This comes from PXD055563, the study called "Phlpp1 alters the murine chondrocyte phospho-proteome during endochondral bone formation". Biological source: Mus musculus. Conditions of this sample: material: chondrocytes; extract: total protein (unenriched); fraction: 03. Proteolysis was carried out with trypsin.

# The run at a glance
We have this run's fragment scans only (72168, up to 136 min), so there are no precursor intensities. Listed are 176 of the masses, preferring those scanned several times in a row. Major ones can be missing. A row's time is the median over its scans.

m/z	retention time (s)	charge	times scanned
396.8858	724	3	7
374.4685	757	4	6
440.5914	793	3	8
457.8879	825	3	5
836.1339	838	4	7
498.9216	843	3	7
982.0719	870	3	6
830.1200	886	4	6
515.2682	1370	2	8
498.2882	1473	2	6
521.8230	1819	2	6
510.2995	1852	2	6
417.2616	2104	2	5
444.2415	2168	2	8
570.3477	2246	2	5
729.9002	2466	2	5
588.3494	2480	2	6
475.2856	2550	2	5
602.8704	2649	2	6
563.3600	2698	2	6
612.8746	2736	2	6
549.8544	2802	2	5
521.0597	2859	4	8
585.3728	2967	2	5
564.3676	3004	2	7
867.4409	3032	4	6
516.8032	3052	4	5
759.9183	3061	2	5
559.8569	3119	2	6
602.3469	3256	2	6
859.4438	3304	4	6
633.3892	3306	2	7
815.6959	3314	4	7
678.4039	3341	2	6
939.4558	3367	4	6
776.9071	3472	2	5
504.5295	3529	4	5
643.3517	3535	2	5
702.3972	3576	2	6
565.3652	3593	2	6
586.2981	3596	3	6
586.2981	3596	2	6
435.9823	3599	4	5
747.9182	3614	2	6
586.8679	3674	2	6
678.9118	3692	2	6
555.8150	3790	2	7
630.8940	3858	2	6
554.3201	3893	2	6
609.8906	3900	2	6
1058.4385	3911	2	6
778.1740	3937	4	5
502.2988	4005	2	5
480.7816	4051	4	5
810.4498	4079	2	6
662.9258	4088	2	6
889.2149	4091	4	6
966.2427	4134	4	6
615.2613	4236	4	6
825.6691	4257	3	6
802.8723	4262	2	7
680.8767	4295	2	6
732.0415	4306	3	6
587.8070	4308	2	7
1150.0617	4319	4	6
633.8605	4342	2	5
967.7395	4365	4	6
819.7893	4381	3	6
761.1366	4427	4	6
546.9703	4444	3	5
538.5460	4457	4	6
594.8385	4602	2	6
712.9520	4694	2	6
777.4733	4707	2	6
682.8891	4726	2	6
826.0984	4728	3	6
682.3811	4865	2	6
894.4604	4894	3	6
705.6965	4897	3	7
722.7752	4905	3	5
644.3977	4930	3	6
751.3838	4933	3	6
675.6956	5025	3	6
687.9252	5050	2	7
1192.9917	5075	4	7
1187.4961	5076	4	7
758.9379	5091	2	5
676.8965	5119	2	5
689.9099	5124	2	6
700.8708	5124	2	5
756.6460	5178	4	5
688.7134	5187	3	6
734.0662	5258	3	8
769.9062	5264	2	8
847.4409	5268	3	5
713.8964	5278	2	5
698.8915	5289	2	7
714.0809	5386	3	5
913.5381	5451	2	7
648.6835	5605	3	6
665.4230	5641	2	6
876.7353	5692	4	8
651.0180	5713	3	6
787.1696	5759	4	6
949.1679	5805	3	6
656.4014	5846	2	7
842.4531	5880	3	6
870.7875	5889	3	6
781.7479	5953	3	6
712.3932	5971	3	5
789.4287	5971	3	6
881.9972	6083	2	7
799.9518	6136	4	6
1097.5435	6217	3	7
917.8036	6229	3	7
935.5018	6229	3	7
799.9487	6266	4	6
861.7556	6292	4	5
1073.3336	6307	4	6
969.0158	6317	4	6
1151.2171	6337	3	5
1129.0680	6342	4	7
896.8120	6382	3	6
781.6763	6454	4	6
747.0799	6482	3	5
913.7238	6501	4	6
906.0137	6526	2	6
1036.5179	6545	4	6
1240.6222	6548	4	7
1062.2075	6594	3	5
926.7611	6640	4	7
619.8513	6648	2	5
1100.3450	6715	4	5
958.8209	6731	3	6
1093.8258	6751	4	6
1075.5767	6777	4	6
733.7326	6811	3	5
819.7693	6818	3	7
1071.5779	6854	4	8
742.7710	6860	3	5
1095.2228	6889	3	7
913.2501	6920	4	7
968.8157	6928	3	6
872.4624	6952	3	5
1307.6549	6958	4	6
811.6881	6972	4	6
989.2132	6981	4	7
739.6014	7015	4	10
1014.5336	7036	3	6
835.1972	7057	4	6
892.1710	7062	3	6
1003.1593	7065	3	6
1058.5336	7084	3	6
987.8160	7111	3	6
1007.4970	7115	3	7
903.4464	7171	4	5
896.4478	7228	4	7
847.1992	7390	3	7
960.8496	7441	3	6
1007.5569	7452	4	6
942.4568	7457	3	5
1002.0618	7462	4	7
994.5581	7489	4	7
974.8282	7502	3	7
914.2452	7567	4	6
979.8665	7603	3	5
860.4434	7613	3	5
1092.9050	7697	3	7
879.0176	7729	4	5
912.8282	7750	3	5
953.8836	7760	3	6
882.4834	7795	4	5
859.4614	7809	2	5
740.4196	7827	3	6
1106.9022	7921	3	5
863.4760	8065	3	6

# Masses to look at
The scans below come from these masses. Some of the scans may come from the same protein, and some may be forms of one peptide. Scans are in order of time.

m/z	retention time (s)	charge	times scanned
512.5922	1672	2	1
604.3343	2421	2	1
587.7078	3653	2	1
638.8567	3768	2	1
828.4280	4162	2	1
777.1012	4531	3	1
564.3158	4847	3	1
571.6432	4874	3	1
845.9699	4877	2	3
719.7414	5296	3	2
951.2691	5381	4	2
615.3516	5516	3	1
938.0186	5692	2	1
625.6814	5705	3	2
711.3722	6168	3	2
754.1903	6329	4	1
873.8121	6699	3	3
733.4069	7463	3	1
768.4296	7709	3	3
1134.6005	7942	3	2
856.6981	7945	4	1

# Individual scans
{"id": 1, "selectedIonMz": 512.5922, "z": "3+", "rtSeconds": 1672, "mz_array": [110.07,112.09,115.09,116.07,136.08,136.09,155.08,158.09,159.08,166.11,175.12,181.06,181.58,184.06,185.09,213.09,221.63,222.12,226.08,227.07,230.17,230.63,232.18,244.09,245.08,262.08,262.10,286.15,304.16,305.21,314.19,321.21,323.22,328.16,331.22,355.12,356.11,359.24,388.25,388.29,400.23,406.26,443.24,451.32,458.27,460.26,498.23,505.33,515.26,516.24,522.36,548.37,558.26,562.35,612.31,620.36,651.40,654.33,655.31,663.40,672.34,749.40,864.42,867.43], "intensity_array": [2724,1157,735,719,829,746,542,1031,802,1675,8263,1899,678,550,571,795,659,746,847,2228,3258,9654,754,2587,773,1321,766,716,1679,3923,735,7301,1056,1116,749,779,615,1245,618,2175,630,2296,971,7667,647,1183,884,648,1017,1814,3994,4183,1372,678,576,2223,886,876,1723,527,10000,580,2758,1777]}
Suggested sequence: (+304.21)-TVDEDPDERR (99%)
From: Cyclic AMP-dependent transcription factor ATF-7 (Atf7, Q8R0S1)
What each peak is: y1 = 175.12, y2 = 331.22, y2²⁺ = 166.11, y3 = 460.26, y3²⁺ = 230.63, y5 = 672.34, b1 = 406.26, b2 = 505.33, b3 = 620.36, b4 = 749.40, b5 = 864.42, y1-NH3 = 158.09, y2-NH3 = 314.19, y3-NH3 = 443.24, y3-H2O²⁺ = 221.63, y3-NH3²⁺ = 222.12, y4-NH3 = 558.26, y5-H2O = 654.33, y5-NH3 = 655.31, y5-NH3²⁺ = 328.16, int DP-CO = 185.09, int DP = 213.09, int DE-H2O = 227.07, int DE = 245.08, int ER = 286.15, int PDER = 498.23, immonium R-NH3 = 112.09, cleaved tag = 305.21

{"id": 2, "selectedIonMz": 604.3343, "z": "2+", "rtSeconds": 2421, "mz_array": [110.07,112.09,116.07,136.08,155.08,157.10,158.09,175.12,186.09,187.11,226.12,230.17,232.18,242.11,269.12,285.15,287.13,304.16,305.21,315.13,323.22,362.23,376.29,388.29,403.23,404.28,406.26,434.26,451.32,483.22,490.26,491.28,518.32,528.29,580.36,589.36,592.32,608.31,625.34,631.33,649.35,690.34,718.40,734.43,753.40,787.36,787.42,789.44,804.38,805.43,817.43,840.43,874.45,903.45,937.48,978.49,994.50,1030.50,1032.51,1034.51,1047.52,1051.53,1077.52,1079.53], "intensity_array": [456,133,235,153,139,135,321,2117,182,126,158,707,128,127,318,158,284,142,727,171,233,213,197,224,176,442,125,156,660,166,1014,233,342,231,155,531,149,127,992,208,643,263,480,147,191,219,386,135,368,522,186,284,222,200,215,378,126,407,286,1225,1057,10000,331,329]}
Suggested sequence: (+304.21)-VNAESVER (99%)
From: Tumor necrosis factor receptor superfamily member 11B (Tnfrsf11b, O08712)
What each peak is: y1 = 175.12, y2 = 304.16, y3 = 403.23, y4 = 490.26, y6 = 690.34, y7 = 804.38, b1 = 404.28, b2 = 518.32, b3 = 589.36, b4 = 718.40, b5 = 805.43, y1-NH3 = 158.09, y2-NH3 = 287.13, y7-NH3 = 787.36, b5-H2O = 787.42, a1 = 376.29, int NAE = 315.13, immonium R-NH3 = 112.09, cleaved tag = 305.21
Apparently also in the isolation window: (+304.21)-GETGPAGPSGAPGPAGAR [z=3] - b2 = 491.28, y6 = 528.29, b3 = 592.32, y7 = 625.34, b4 = 649.35, y9 = 753.40, b6 = 817.43, y10 = 840.43, b7 = 874.45, y11 = 937.48, y12 = 994.50

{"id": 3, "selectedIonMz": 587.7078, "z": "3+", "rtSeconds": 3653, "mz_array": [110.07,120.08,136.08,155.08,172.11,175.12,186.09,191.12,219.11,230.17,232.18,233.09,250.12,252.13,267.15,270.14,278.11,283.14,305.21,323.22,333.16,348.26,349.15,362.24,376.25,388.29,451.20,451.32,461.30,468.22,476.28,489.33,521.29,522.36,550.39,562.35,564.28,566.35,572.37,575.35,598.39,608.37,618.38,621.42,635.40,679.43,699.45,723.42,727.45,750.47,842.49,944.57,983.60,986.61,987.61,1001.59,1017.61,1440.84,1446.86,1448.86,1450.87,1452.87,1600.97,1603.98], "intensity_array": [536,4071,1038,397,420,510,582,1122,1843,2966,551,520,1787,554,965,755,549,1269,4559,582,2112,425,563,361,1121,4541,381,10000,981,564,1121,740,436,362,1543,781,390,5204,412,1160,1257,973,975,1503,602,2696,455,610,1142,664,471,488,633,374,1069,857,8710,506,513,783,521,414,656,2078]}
Suggested sequence: (+304.21)-AIEPYK(+304.21)K(+304.21) (90%)
From: BCL2/adenovirus E1B 19 kDa protein-interacting protein 2 (Bnip2, O54940)
What each peak is: y1 = 451.32, y4²⁺ = 572.37, b1 = 376.25, b2 = 489.33, b3 = 618.38, a1 = 348.26, immonium Y = 136.08, cleaved tag = 305.21

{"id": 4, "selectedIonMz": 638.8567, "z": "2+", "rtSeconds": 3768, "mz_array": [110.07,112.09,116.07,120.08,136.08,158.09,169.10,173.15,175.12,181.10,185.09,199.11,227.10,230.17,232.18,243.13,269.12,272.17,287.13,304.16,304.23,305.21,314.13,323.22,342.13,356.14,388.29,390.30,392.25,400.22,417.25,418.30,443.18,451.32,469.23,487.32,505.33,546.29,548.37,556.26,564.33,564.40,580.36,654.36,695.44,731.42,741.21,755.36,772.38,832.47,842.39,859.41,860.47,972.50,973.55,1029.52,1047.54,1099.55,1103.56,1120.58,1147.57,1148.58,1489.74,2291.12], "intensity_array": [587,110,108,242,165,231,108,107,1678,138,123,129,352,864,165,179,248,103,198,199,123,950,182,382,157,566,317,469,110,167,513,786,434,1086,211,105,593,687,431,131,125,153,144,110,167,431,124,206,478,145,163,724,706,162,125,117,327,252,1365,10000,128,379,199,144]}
Suggested sequence: (+304.21)-ISPEEIER (99%)
From: Tumor necrosis factor receptor superfamily member 11B (Tnfrsf11b, O08712)
What each peak is: y1 = 175.12, y2 = 304.16, y3 = 417.25, y4 = 546.29, y6 = 772.38, y7 = 859.41, b1 = 418.30, b2 = 505.33, b4 = 731.42, b5 = 860.47, b6 = 973.55, y1-NH3 = 158.09, y2-NH3 = 287.13, y3-NH3 = 400.22, y6-NH3 = 755.36, y7-NH3 = 842.39, b2-H2O = 487.32, a1 = 390.30, a5 = 832.47, int SPE = 314.13, int PEE = 356.14, int SPEE = 443.18, int PEEI = 469.23, immonium R-NH3 = 112.09, cleaved tag = 305.21

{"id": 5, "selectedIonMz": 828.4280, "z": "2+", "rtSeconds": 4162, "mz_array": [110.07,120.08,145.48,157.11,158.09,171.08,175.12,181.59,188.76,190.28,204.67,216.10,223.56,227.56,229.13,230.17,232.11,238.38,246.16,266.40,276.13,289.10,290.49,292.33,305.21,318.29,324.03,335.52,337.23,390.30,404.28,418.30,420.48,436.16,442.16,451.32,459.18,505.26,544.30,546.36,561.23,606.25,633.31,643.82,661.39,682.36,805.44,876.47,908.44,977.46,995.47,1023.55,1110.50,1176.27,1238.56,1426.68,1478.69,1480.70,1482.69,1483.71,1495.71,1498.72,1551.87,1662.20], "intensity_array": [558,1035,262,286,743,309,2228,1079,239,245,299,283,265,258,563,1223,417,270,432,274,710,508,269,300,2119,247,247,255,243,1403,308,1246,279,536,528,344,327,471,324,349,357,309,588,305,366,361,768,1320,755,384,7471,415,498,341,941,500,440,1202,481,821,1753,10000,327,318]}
Suggested sequence: (+304.21)-LQDSGAFQC(+57.02)VAR (99%)
From: Inactive tyrosine-protein kinase 7 (Ptk7, Q8BKG3)
What each peak is: y1 = 175.12, y2 = 246.16, y4 = 505.26, y5 = 633.31, y8 = 908.44, y9 = 995.47, y10 = 1110.50, y11 = 1238.56, b1 = 418.30, b2 = 546.36, b3 = 661.39, b5 = 805.44, b6 = 876.47, b7 = 1023.55, y1-H2O = 157.11, y1-NH3 = 158.09, y2-NH3 = 229.13, y9-H2O = 977.46, a1 = 390.30, int SGA = 216.10, int FQ = 276.13, int QC(+57.02) = 289.10, int FQC(+57.02) = 436.16, immonium F = 120.08, cleaved tag = 305.21

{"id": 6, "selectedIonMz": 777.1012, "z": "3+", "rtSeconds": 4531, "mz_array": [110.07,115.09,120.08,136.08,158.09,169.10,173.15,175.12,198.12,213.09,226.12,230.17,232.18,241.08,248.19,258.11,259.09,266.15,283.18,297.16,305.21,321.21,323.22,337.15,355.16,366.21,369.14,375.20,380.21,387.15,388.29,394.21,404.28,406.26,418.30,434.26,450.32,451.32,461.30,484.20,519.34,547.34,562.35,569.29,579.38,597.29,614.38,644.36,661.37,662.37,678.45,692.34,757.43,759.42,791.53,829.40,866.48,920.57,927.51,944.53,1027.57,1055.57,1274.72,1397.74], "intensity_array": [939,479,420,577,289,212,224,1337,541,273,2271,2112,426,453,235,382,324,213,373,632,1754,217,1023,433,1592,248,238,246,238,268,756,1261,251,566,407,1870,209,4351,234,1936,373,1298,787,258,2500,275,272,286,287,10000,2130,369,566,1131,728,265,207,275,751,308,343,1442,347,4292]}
Suggested sequence: (+304.21)-EIDPPAQPQEEIVQK(+304.21) (99%)
From: Extracellular matrix protein 1 (Ecm1, Q61508)
What each peak is: y1 = 451.32, y2 = 579.38, y3 = 678.45, y4 = 791.53, y5 = 920.57, y8 = 1274.72, b1 = 434.26, b2 = 547.34, b3 = 662.37, b4 = 759.42, b6 = 927.51, b7 = 1055.57, y2-NH3 = 562.35, b3-H2O = 644.36, a1 = 406.26, a2 = 519.34, a7 = 1027.57, int PA = 169.10, int QP-CO = 198.12, int DP = 213.09, int QP = 226.12, int EE-H2O = 241.08, int QE = 258.11, int EE = 259.09, int PPA = 266.15, int PAQ = 297.16, int PQE-H2O = 337.15, int PQE = 355.16, int QEE-H2O = 369.14, int QEE = 387.15, int PPAQ = 394.21, int PQEE = 484.20, int PQEEI = 597.29, cleaved tag = 305.21

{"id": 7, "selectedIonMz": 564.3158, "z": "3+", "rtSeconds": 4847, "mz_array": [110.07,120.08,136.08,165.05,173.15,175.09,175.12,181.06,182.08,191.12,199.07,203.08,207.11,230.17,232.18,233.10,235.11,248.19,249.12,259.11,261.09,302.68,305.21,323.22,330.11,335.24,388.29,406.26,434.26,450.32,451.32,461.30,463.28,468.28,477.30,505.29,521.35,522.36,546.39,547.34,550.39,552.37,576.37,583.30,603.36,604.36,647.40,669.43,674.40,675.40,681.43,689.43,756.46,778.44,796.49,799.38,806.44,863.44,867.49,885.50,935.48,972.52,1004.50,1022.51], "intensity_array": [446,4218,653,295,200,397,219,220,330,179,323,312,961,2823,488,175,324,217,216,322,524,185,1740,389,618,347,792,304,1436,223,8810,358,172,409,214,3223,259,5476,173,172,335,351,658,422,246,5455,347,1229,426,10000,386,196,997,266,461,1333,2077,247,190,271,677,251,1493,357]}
Suggested sequence: (+304.21)-EAVAMESFAK(+304.21) (99%)
From: T-complex protein 1 subunit beta (Cct2, P80314)
What each peak is: y1 = 451.32, y2 = 522.36, y3 = 669.43, y4 = 756.46, y5 = 885.50, b1 = 434.26, b2 = 505.29, b3 = 604.36, b4 = 675.40, b5 = 806.44, b6 = 935.48, b7 = 1022.51, y5-H2O = 867.49, b7-H2O = 1004.50, a1 = 406.26, a2 = 477.30, a3 = 576.37, a4 = 647.40, a5 = 778.44, int AM-CO = 175.09, int AM = 203.08, int SF-CO = 207.11, int ME-CO = 233.10, int SF = 235.11, int ME = 261.09, immonium F = 120.08, cleaved tag = 305.21

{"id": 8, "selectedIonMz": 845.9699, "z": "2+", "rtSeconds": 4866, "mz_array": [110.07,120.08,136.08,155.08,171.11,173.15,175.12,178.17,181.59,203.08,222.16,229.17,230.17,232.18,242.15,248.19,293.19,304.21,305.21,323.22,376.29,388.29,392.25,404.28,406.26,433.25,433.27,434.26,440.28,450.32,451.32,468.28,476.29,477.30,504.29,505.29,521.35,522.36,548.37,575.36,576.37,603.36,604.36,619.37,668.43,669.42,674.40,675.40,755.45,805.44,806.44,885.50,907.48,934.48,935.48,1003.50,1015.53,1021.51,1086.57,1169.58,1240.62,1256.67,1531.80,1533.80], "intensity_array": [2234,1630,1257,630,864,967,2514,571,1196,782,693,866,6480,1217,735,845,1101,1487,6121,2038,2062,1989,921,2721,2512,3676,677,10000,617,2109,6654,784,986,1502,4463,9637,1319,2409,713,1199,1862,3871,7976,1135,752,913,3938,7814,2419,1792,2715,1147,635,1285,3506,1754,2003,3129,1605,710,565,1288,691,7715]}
The same neutral mass as scan 7, at another charge and at about the same time. Recurring here: that scan's b3, b4, b5, b6, y1, y2, y3 and y5.
Suggested sequence: (+304.21)-EAVAMESFAK(+304.21) (99%)
From: T-complex protein 1 subunit beta (Cct2, P80314)
What each peak is: y1 = 451.32, y2 = 522.36, y3 = 669.42, y5 = 885.50, b1 = 434.26, b2 = 505.29, b3 = 604.36, b4 = 675.40, b5 = 806.44, b6 = 935.48, b8 = 1169.58, b9 = 1240.62, a1 = 406.26, a2 = 477.30, a3 = 576.37, a6 = 907.48, int AV = 171.11, int AM = 203.08, int AVA = 242.15, immonium F = 120.08, cleaved tag = 305.21

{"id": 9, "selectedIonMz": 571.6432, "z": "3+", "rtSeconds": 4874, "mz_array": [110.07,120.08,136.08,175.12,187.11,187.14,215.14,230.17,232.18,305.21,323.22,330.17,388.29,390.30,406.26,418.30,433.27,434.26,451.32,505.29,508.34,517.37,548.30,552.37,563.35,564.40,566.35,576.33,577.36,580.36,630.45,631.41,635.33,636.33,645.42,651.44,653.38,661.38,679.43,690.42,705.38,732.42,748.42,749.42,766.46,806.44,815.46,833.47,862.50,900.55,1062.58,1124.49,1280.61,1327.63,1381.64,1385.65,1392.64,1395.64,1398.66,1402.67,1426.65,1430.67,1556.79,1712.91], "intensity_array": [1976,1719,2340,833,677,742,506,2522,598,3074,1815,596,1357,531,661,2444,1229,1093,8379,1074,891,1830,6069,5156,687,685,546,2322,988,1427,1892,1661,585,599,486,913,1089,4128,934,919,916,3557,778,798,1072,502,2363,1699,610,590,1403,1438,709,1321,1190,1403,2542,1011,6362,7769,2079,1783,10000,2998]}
Suggested sequence: unidentified

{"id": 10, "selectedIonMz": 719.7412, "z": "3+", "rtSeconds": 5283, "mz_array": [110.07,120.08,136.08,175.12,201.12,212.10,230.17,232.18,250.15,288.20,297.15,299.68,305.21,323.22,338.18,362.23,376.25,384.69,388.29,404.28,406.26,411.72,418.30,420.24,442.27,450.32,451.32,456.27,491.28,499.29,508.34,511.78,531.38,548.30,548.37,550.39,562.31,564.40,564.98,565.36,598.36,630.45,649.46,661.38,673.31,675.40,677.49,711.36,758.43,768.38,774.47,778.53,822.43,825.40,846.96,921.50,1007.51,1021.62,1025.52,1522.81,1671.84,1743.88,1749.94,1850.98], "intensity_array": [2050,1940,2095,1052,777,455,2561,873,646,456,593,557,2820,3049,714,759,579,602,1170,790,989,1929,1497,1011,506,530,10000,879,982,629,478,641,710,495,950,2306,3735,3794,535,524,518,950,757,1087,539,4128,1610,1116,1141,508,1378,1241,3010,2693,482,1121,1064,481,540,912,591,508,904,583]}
Suggested sequence: (+304.21)-DAALM(+15.99)VTNDGATILK(+304.21) (99%)
From: T-complex protein 1 subunit beta (Cct2, P80314)
What each peak is: y1 = 451.32, y2 = 564.40, y3 = 677.49, y4 = 778.53, y7 = 1021.62, b1 = 420.24, b2 = 491.28, b3 = 562.31, b4 = 675.40, b5 = 822.43, b6 = 921.50, b5-CH4SO = 758.43, cleaved tag = 305.21

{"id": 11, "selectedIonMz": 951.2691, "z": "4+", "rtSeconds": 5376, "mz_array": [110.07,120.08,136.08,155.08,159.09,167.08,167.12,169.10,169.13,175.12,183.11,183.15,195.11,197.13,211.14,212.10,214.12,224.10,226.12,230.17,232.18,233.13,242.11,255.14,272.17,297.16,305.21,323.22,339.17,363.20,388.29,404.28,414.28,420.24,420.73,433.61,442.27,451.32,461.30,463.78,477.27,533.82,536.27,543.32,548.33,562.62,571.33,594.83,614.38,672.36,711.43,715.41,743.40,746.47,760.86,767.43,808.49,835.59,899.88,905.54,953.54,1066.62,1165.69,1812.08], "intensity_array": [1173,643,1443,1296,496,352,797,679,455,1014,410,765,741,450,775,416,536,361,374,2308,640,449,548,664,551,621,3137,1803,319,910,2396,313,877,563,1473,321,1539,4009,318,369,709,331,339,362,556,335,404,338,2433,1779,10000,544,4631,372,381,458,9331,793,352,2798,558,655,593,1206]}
Suggested sequence: (+304.21)-HTEAPLLVVDK(+304.21)PVMEDSEGPGSPPPYK(+304.21) (99%)
From: Inactive tyrosine-protein kinase 7 (Ptk7, Q8BKG3)
What each peak is: y1 = 451.32, y2 = 614.38, y3 = 711.43, y4 = 808.49, y5 = 905.54, b1 = 442.27, b2 = 543.32, b3 = 672.36, b4 = 743.40, b5²⁺ = 420.73, b6 = 953.54, b6²⁺ = 477.27, b7 = 1066.62, b7²⁺ = 533.82, b8 = 1165.69, b11 = 1812.08, b4-H2O²⁺ = 363.20, a1 = 414.28, a4 = 715.41, int GP = 155.08, int PP-CO = 167.12, int AP = 169.10, int PV-CO = 169.13, int PL-CO = 183.15, int PP = 195.11, int PV = 197.13, int PL = 211.14, int GPG = 212.10, int PGS-H2O = 224.10, int PGS = 242.11, int PGSP = 339.17, int DK(+304.21) = 548.33, int VVDK(+304.21) = 746.47, immonium H = 110.07, immonium Y = 136.08, cleaved tag = 305.21

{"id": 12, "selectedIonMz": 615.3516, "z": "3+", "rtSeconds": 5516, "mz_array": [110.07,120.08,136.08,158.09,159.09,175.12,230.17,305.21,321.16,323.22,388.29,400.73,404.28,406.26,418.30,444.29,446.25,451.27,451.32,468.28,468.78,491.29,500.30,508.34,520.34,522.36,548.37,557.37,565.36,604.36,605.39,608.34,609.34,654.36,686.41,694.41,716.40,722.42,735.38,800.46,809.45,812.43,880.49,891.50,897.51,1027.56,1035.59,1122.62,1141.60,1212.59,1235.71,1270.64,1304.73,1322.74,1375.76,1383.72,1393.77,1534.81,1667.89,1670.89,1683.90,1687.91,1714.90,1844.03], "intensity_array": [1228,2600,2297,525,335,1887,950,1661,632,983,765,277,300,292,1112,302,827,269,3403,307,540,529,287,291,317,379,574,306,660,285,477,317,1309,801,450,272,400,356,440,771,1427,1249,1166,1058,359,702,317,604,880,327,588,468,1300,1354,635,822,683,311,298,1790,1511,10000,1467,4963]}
Suggested sequence: (+304.21)-RLENFASLSALYR (99%)
From: Acyl-coenzyme A diphosphatase NUDT19 (Nudt19, P11930)
What each peak is: y1 = 175.12, y3 = 451.27, y5 = 609.34, y6 = 722.42, y7 = 809.45, y8 = 880.49, y9 = 1027.56, y10 = 1141.60, y11 = 1270.64, y12 = 1383.72, b6 = 1035.59, b7 = 1122.62, b8 = 1235.71, b9 = 1322.74, b10 = 1393.77, y1-NH3 = 158.09, y2-NH3 = 321.16, b2-NH3 = 557.37, b3-NH3 = 686.41, b4-NH3 = 800.46, b4-NH3²⁺ = 400.73, b9-H2O = 1304.73, b10-H2O = 1375.76, parent = 1844.03, immonium F = 120.08, immonium Y = 136.08, cleaved tag = 305.21

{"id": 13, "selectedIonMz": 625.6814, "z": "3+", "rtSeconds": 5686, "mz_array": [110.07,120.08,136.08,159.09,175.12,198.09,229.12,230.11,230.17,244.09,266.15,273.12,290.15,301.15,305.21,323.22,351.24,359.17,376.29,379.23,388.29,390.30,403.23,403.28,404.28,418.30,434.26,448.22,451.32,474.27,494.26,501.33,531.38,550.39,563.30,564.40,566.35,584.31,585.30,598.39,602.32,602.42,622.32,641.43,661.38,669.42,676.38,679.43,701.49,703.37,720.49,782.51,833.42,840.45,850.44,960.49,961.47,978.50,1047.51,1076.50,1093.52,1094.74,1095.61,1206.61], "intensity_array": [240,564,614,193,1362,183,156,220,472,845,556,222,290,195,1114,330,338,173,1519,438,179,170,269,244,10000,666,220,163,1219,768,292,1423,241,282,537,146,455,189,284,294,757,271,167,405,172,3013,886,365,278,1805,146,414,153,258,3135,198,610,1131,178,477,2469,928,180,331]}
Suggested sequence: (+304.21)-VPPAIN(+0.98)QFTQALDR (99%)
From: Large ribosomal subunit protein eL8 (Rpl7a, P12970)
What each peak is: y1 = 175.12, y2 = 290.15, y3 = 403.23, y4 = 474.27, y5 = 602.32, y6 = 703.37, y7 = 850.44, y8 = 978.50, y9 = 1093.52, y10 = 1206.61, b1 = 404.28, b2 = 501.33, b3 = 598.39, b4 = 669.42, b5 = 782.51, y2-NH3 = 273.12, y5-H2O = 584.31, y5-NH3 = 585.30, y7-NH3 = 833.42, y8-H2O = 960.49, y8-NH3 = 961.47, y9-NH3 = 1076.50, a1 = 376.29, a4 = 641.43, int IN(+0.98) = 229.12, int TQ = 230.11, int N(+0.98)Q = 244.09, int PPA = 266.15, int TQA = 301.15, int PPAI = 379.23, int FTQA = 448.22, int PPAIN(+0.98) = 494.26, int PPAIN(+0.98)Q = 622.32, immonium F = 120.08, cleaved tag = 305.21

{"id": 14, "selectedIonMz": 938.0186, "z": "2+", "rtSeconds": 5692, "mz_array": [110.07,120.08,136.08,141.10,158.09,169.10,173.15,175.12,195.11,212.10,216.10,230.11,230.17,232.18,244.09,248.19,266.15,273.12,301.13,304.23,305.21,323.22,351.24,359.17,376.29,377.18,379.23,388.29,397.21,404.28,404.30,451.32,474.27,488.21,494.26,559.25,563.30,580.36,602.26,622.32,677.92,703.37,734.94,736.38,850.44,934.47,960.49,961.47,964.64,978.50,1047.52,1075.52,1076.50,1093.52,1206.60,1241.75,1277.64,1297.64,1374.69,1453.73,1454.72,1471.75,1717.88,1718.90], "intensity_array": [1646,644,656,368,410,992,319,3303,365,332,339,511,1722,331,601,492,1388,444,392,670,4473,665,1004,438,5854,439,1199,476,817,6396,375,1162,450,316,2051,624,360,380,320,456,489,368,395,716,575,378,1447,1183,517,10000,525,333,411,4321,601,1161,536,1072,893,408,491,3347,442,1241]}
Same neutral mass as scan 13, at another charge and at about the same time. Shared peaks include that scan's b1, y1, y4, y6, y7, y8, y9 and y10.
Suggested sequence: (+304.21)-VPPAIN(+0.98)QFTQALDR (99%)
From: Large ribosomal subunit protein eL8 (Rpl7a, P12970)
What each peak is: y1 = 175.12, y4 = 474.27, y6 = 703.37, y7 = 850.44, y8 = 978.50, y9 = 1093.52, y10 = 1206.60, y11 = 1277.64, y12 = 1374.69, y13 = 1471.75, y13²⁺ = 736.38, b1 = 404.28, y1-NH3 = 158.09, y2-NH3 = 273.12, y8-H2O = 960.49, y8-NH3 = 961.47, y9-H2O = 1075.52, y9-NH3 = 1076.50, y13-H2O = 1453.73, y13-NH3 = 1454.72, a1 = 376.29, int PA-CO = 141.10, int PA = 169.10, int PP = 195.11, int TQ-H2O = 212.10, int N(+0.98)Q-CO = 216.10, int TQ = 230.11, int N(+0.98)Q = 244.09, int PPA = 266.15, int QFT-H2O = 359.17, int QFT = 377.18, int PPAI = 379.23, int PAIN(+0.98) = 397.21, int PPAIN(+0.98) = 494.26, int PPAIN(+0.98)Q = 622.32, immonium F = 120.08, cleaved tag = 305.21

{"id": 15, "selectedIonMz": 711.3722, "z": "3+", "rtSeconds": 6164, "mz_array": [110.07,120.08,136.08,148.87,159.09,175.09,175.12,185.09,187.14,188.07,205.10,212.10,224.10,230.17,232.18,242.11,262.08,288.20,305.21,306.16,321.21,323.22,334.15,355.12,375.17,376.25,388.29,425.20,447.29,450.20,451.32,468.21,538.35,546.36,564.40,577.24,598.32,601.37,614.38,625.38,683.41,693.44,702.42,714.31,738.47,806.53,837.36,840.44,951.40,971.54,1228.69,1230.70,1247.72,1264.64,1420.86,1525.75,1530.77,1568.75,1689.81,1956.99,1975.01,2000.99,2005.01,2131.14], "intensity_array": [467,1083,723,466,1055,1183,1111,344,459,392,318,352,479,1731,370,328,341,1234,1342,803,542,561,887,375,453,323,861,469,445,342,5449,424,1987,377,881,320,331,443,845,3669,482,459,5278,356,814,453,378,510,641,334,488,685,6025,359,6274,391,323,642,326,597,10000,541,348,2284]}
Suggested sequence: FWQDLM(+15.99)NIAGTTLSSK(+304.21) (99%)
From: T-complex protein 1 subunit beta (Cct2, P80314)
What each peak is: y1 = 451.32, y2 = 538.35, y3 = 625.38, y4 = 738.47, b2 = 334.15, b4 = 577.24, b6 = 837.36, b7 = 951.40, a2 = 306.16, int LM(+15.99)N = 375.17, immonium F = 120.08, immonium W = 159.09, cleaved tag = 305.21

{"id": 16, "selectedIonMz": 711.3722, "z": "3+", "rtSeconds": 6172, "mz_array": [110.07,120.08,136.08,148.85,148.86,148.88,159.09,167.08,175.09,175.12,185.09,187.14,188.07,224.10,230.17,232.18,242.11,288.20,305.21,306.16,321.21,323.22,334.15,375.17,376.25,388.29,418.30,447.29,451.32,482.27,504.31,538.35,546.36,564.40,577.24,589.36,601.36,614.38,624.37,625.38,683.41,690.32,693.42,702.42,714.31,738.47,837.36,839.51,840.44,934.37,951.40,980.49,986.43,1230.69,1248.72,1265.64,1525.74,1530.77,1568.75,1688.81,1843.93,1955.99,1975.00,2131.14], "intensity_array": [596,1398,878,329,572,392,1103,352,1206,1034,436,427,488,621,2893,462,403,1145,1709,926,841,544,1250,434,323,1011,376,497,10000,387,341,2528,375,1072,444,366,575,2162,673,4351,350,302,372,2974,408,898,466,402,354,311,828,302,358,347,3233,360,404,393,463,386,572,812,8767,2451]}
The same precursor as scan 15 and at about the same time. Recurring here: that scan's b2, b4, b6, b7, y1, y2, y3 and y4.
Suggested sequence: FWQDLM(+15.99)NIAGTTLSSK(+304.21) (99%)
From: T-complex protein 1 subunit beta (Cct2, P80314)
What each peak is: y1 = 451.32, y2 = 538.35, y3 = 625.38, y4 = 738.47, y5 = 839.51, b2 = 334.15, b4 = 577.24, b5 = 690.32, b6 = 837.36, b7 = 951.40, b7-NH3 = 934.37, a2 = 306.16, int LM(+15.99)N = 375.17, immonium F = 120.08, immonium W = 159.09, cleaved tag = 305.21

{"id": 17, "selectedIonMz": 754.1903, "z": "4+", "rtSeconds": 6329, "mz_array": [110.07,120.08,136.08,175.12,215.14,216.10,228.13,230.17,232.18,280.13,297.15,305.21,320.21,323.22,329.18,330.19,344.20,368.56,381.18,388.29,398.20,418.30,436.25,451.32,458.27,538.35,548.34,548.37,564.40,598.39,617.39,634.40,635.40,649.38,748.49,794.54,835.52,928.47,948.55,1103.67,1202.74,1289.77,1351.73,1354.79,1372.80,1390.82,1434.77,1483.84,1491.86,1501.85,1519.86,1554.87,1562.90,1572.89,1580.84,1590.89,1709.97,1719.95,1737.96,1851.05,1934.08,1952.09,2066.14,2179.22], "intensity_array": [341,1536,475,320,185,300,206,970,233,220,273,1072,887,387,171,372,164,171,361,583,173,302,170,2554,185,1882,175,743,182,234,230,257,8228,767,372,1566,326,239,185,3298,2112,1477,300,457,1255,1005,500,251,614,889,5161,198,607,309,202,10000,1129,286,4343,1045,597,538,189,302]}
Suggested sequence: (+304.21)-GK(+304.21)PPDVSTEAFLTNLSIPSK(+304.21) (99%)
From: PHD finger protein 3 (Phf3, B2RQG2)
What each peak is: y1 = 451.32, y2 = 538.35, y3 = 635.40, y4 = 748.49, y5 = 835.52, b2 = 794.54, b5 = 1103.67, b6 = 1202.74, b7 = 1289.77, b8 = 1390.82, b9 = 1519.86, b10 = 1590.89, b11 = 1737.96, b12 = 1851.05, b13 = 1952.09, b14 = 2066.14, b15 = 2179.22, y3-H2O = 617.39, b8-H2O = 1372.80, b9-H2O = 1501.85, b10-H2O = 1572.89, b11-H2O = 1719.95, b13-H2O = 1934.08, a9 = 1491.86, a10 = 1562.90, a11 = 1709.97, int LT = 215.14, int TN = 216.10, int NL = 228.13, int LTN = 329.18, immonium F = 120.08, cleaved tag = 305.21

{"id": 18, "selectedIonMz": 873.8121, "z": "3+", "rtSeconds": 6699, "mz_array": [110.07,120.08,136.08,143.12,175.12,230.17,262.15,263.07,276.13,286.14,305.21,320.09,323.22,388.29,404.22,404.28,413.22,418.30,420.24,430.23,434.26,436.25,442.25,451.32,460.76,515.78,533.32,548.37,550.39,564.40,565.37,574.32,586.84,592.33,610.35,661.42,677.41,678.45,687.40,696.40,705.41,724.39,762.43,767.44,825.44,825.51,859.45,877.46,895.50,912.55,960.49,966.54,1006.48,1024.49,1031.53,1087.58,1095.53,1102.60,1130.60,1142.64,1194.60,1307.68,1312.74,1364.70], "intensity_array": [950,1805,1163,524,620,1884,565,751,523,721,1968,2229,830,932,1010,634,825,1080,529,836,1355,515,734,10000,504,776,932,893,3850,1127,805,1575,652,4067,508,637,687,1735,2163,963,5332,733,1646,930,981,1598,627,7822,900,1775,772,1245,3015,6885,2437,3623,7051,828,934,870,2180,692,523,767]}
Suggested sequence: (+304.21)-EGTIGDM(+15.99)AVLGITESFQVK(+304.21) (99%)
From: T-complex protein 1 subunit beta (Cct2, P80314)
What each peak is: y1 = 451.32, y2 = 550.39, y3 = 678.45, y4 = 825.51, y5 = 912.55, y7 = 1142.64, y9 = 1312.74, b1 = 434.26, b3 = 592.33, b4 = 705.41, b5 = 762.43, b6 = 877.46, b7 = 1024.49, b8 = 1095.53, b9 = 1194.60, b10 = 1307.68, b11 = 1364.70, y3-NH3 = 661.42, b3-H2O = 574.32, b4-H2O = 687.40, b6-H2O = 859.45, b7-CH4SO = 960.49, b7-H2O = 1006.48, b8-CH4SO = 1031.53, b9-CH4SO = 1130.60, a4 = 677.41, int DM(+15.99) = 263.07, int FQ = 276.13, int IGD = 286.14, int GDM(+15.99) = 320.09, immonium F = 120.08, cleaved tag = 305.21

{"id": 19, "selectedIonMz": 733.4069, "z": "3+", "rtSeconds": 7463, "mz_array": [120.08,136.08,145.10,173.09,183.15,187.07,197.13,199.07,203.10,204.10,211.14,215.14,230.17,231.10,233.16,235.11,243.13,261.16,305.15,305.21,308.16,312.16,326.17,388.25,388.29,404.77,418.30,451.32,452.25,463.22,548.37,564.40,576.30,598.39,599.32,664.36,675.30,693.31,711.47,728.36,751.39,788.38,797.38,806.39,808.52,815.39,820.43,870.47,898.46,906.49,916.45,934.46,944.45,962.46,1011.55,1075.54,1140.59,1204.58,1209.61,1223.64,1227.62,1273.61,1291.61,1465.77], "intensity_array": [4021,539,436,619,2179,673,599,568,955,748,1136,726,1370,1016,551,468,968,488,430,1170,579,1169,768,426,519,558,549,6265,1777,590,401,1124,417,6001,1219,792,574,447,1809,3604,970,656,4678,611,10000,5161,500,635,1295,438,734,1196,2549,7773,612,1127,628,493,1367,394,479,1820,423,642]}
Suggested sequence: (+304.21)-M(+15.99)FESFIESVPLFK(+304.21) (99%)
From: cAMP-dependent protein kinase type II-alpha regulatory subunit (Prkar2a, P12367)
What each peak is: y1 = 451.32, y2 = 598.39, y3 = 711.47, y4 = 808.52, y4²⁺ = 404.77, b1 = 452.25, b2 = 599.32, b3 = 728.36, b4 = 815.39, b5 = 962.46, b6 = 1075.54, b7 = 1204.58, b8 = 1291.61, b3-CH4SO = 664.36, b4-CH4SO = 751.39, b4-H2O = 797.38, b5-CH4SO = 898.46, b5-H2O = 944.45, b6-CH4SO = 1011.55, b7-CH4SO = 1140.59, b8-CH4SO = 1227.62, b8-H2O = 1273.61, a5 = 934.46, int PL-CO = 183.15, int VP = 197.13, int PL = 211.14, int IE-CO = 215.14, int FI-CO = 233.16, int SF = 235.11, int IE = 243.13, int FI = 261.16, immonium F = 120.08, cleaved tag = 305.21

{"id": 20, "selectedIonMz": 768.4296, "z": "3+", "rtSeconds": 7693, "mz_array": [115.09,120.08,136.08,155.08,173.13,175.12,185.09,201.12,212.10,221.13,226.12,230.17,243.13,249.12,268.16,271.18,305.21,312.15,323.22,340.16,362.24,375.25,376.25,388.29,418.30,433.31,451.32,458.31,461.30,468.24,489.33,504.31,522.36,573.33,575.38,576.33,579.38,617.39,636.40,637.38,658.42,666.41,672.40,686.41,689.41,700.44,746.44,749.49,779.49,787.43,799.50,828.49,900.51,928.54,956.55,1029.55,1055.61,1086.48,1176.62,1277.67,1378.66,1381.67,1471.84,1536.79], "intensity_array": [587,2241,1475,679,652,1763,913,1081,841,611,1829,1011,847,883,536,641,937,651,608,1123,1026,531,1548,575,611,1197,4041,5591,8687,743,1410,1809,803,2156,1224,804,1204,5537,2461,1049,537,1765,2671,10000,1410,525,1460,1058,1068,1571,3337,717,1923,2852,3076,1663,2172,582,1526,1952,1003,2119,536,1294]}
Suggested sequence: not identified

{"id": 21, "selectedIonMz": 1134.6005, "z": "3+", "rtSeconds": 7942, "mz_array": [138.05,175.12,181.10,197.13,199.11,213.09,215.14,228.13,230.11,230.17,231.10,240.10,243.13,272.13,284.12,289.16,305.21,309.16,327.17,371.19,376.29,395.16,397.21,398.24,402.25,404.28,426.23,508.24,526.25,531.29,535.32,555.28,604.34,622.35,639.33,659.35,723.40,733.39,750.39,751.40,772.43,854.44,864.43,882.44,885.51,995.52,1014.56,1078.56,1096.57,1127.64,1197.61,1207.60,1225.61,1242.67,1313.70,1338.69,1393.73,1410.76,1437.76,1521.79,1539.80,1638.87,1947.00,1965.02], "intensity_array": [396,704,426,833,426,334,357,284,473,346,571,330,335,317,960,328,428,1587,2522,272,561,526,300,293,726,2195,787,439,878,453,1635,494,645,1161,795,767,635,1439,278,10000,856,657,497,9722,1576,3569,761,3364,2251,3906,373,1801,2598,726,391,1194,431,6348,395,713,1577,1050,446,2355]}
Suggested sequence: (+304.21)-VMSEMLTELVPTQVEPADLELLQELNR (99%)
From: Target of Myb1 membrane trafficking protein (Tom1, O88746)
What each peak is: y1 = 175.12, y2 = 289.16, y3 = 402.25, y4 = 531.29, y5 = 659.35, y6 = 772.43, y7 = 885.51, y8 = 1014.56, y9 = 1127.64, y10 = 1242.67, y11 = 1313.70, y12 = 1410.76, y13 = 1539.80, y14 = 1638.87, y17 = 1965.02, b1 = 404.28, b2 = 535.32, b3 = 622.35, b4 = 751.40, b5 = 882.44, b6 = 995.52, b7 = 1096.57, b8 = 1225.61, b9 = 1338.69, b10 = 1437.76, y2-NH3 = 272.13, y12-NH3 = 1393.73, y13-H2O = 1521.79, y17-H2O = 1947.00, b3-H2O = 604.34, b4-H2O = 733.39, b5-H2O = 864.43, b7-H2O = 1078.56, b8-H2O = 1207.60, a1 = 376.29, a4 = 723.40, a5 = 854.44, a8 = 1197.61, int PT-H2O = 181.10, int VP = 197.13, int PT = 199.11, int TE-H2O = 213.09, int LT = 215.14, int QV = 228.13, int TQ = 230.11, int TE = 231.10, int EL = 243.13, int PAD = 284.12, int PTQ-H2O = 309.16, int PTQ = 327.17, int LQE = 371.19, int VEPA = 397.21, int VPTQ = 426.23, int PADLE = 526.25, int PTQVE = 555.28, int PADLEL = 639.33, cleaved tag = 305.21

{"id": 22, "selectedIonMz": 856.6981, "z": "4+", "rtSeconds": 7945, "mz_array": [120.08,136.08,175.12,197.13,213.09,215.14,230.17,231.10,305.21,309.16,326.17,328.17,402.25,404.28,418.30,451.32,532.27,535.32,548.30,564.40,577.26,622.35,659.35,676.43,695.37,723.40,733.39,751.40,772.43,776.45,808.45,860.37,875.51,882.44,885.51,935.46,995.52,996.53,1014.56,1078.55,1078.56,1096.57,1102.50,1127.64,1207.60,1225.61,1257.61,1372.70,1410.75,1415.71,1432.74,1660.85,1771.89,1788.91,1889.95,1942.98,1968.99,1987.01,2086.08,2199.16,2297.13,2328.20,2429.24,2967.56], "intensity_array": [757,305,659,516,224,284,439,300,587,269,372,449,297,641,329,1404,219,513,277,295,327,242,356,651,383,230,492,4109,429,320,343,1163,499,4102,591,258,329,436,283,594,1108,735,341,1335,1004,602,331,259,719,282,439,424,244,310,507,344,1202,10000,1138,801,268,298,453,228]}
Relative to scan 21, this peptide measures about 21.98 Da heavier. Shared peaks include scan 21's y1, y3, y5, y6, y7, y8, y9 and y12. Shifted by that mass: scan 21's y14 to 1660.85, y17 to 1987.01.
Suggested sequence: (+304.21)-VMSEMLTELVPTQVEPADLELLQELNR and a sodium ion in place of a proton (+21.982 Da), position not fixed by the fragments (90%)
From: Target of Myb1 membrane trafficking protein (Tom1, O88746)
What each peak is: y1 = 175.12, y3 = 402.25, y5 = 659.35, y6 = 772.43, y7 = 885.51, y8 = 1014.56, y9 = 1127.64, y12 = 1410.75, y14 = 1660.85, y15 = 1788.91, y16 = 1889.95, y17 = 1987.01, y18 = 2086.08, y19 = 2199.16, y20 = 2328.20, y21 = 2429.24, b1 = 404.28, b2 = 535.32, b3 = 622.35, b4 = 751.40, b5 = 882.44, b6 = 995.52, b7 = 1096.57, b8 = 1225.61, b18 = 2297.13, y15-NH3 = 1771.89, y17-H2O = 1968.99, b4-H2O = 733.39, b7-H2O = 1078.56, b8-H2O = 1207.60, a4 = 723.40, int VP = 197.13, int TE-H2O = 213.09, int LT = 215.14, int TE = 231.10, int PTQVE(+21.98) = 577.26, cleaved tag = 305.21

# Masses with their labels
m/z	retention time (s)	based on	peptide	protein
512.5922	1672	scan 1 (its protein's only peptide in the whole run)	(+304.21)-TVDEDPDERR	Atf7 (rests on one peptide)
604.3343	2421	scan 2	(+304.21)-VNAESVER	Tnfrsf11b
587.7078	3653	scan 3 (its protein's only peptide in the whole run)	(+304.21)-AIEPYK(+304.21)K(+304.21)	Bnip2 (rests on one peptide)
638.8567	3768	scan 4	(+304.21)-ISPEEIER	Tnfrsf11b
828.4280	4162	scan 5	(+304.21)-LQDSGAFQC(+57.02)VAR	Ptk7
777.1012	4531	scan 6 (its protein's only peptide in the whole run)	(+304.21)-EIDPPAQPQEEIVQK(+304.21)	Ecm1 (rests on one peptide)
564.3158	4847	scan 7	(+304.21)-EAVAMESFAK(+304.21)	Cct2
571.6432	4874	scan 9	no label	-
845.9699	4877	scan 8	(+304.21)-EAVAMESFAK(+304.21)	Cct2
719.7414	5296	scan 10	(+304.21)-DAALM(+15.99)VTNDGATILK(+304.21)	Cct2
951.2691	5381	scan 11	(+304.21)-HTEAPLLVVDK(+304.21)PVMEDSEGPGSPPPYK(+304.21)	Ptk7
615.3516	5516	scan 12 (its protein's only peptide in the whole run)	(+304.21)-RLENFASLSALYR	Nudt19 (rests on one peptide)
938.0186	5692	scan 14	(+304.21)-VPPAIN(+0.98)QFTQALDR	Rpl7a
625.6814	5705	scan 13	(+304.21)-VPPAIN(+0.98)QFTQALDR	Rpl7a
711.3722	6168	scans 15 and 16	FWQDLM(+15.99)NIAGTTLSSK(+304.21)	Cct2
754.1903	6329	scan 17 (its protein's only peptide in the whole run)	(+304.21)-GK(+304.21)PPDVSTEAFLTNLSIPSK(+304.21)	Phf3 (rests on one peptide)
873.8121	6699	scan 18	(+304.21)-EGTIGDM(+15.99)AVLGITESFQVK(+304.21)	Cct2
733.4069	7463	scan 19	(+304.21)-M(+15.99)FESFIESVPLFK(+304.21)	Prkar2a
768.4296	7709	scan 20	no label	-
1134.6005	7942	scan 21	(+304.21)-VMSEMLTELVPTQVEPADLELLQELNR	Tom1
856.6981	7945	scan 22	(+304.21)-VMSEMLTELVPTQVEPADLELLQELNR with a sodium ion in place of a proton (+21.982 Da); the site is not settled	Tom1

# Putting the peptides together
- Scans 2 and 4: 2 peptides of Tumor necrosis factor receptor superfamily member 11B (Tnfrsf11b, O08712). These scans cover residues 232-239 and 307-314 of its 401 residues.
- Scans 5 and 11: 2 peptides of Inactive tyrosine-protein kinase 7 (Ptk7, Q8BKG3). These scans cover residues 85-96 and 666-692 of its 1062 residues.
- Scans 7, 8, 10, 15, 16 and 18: 4 peptides of T-complex protein 1 subunit beta (Cct2, P80314). These scans cover residues 58-72, 155-170, 432-441 and 482-500 of its 535 residues.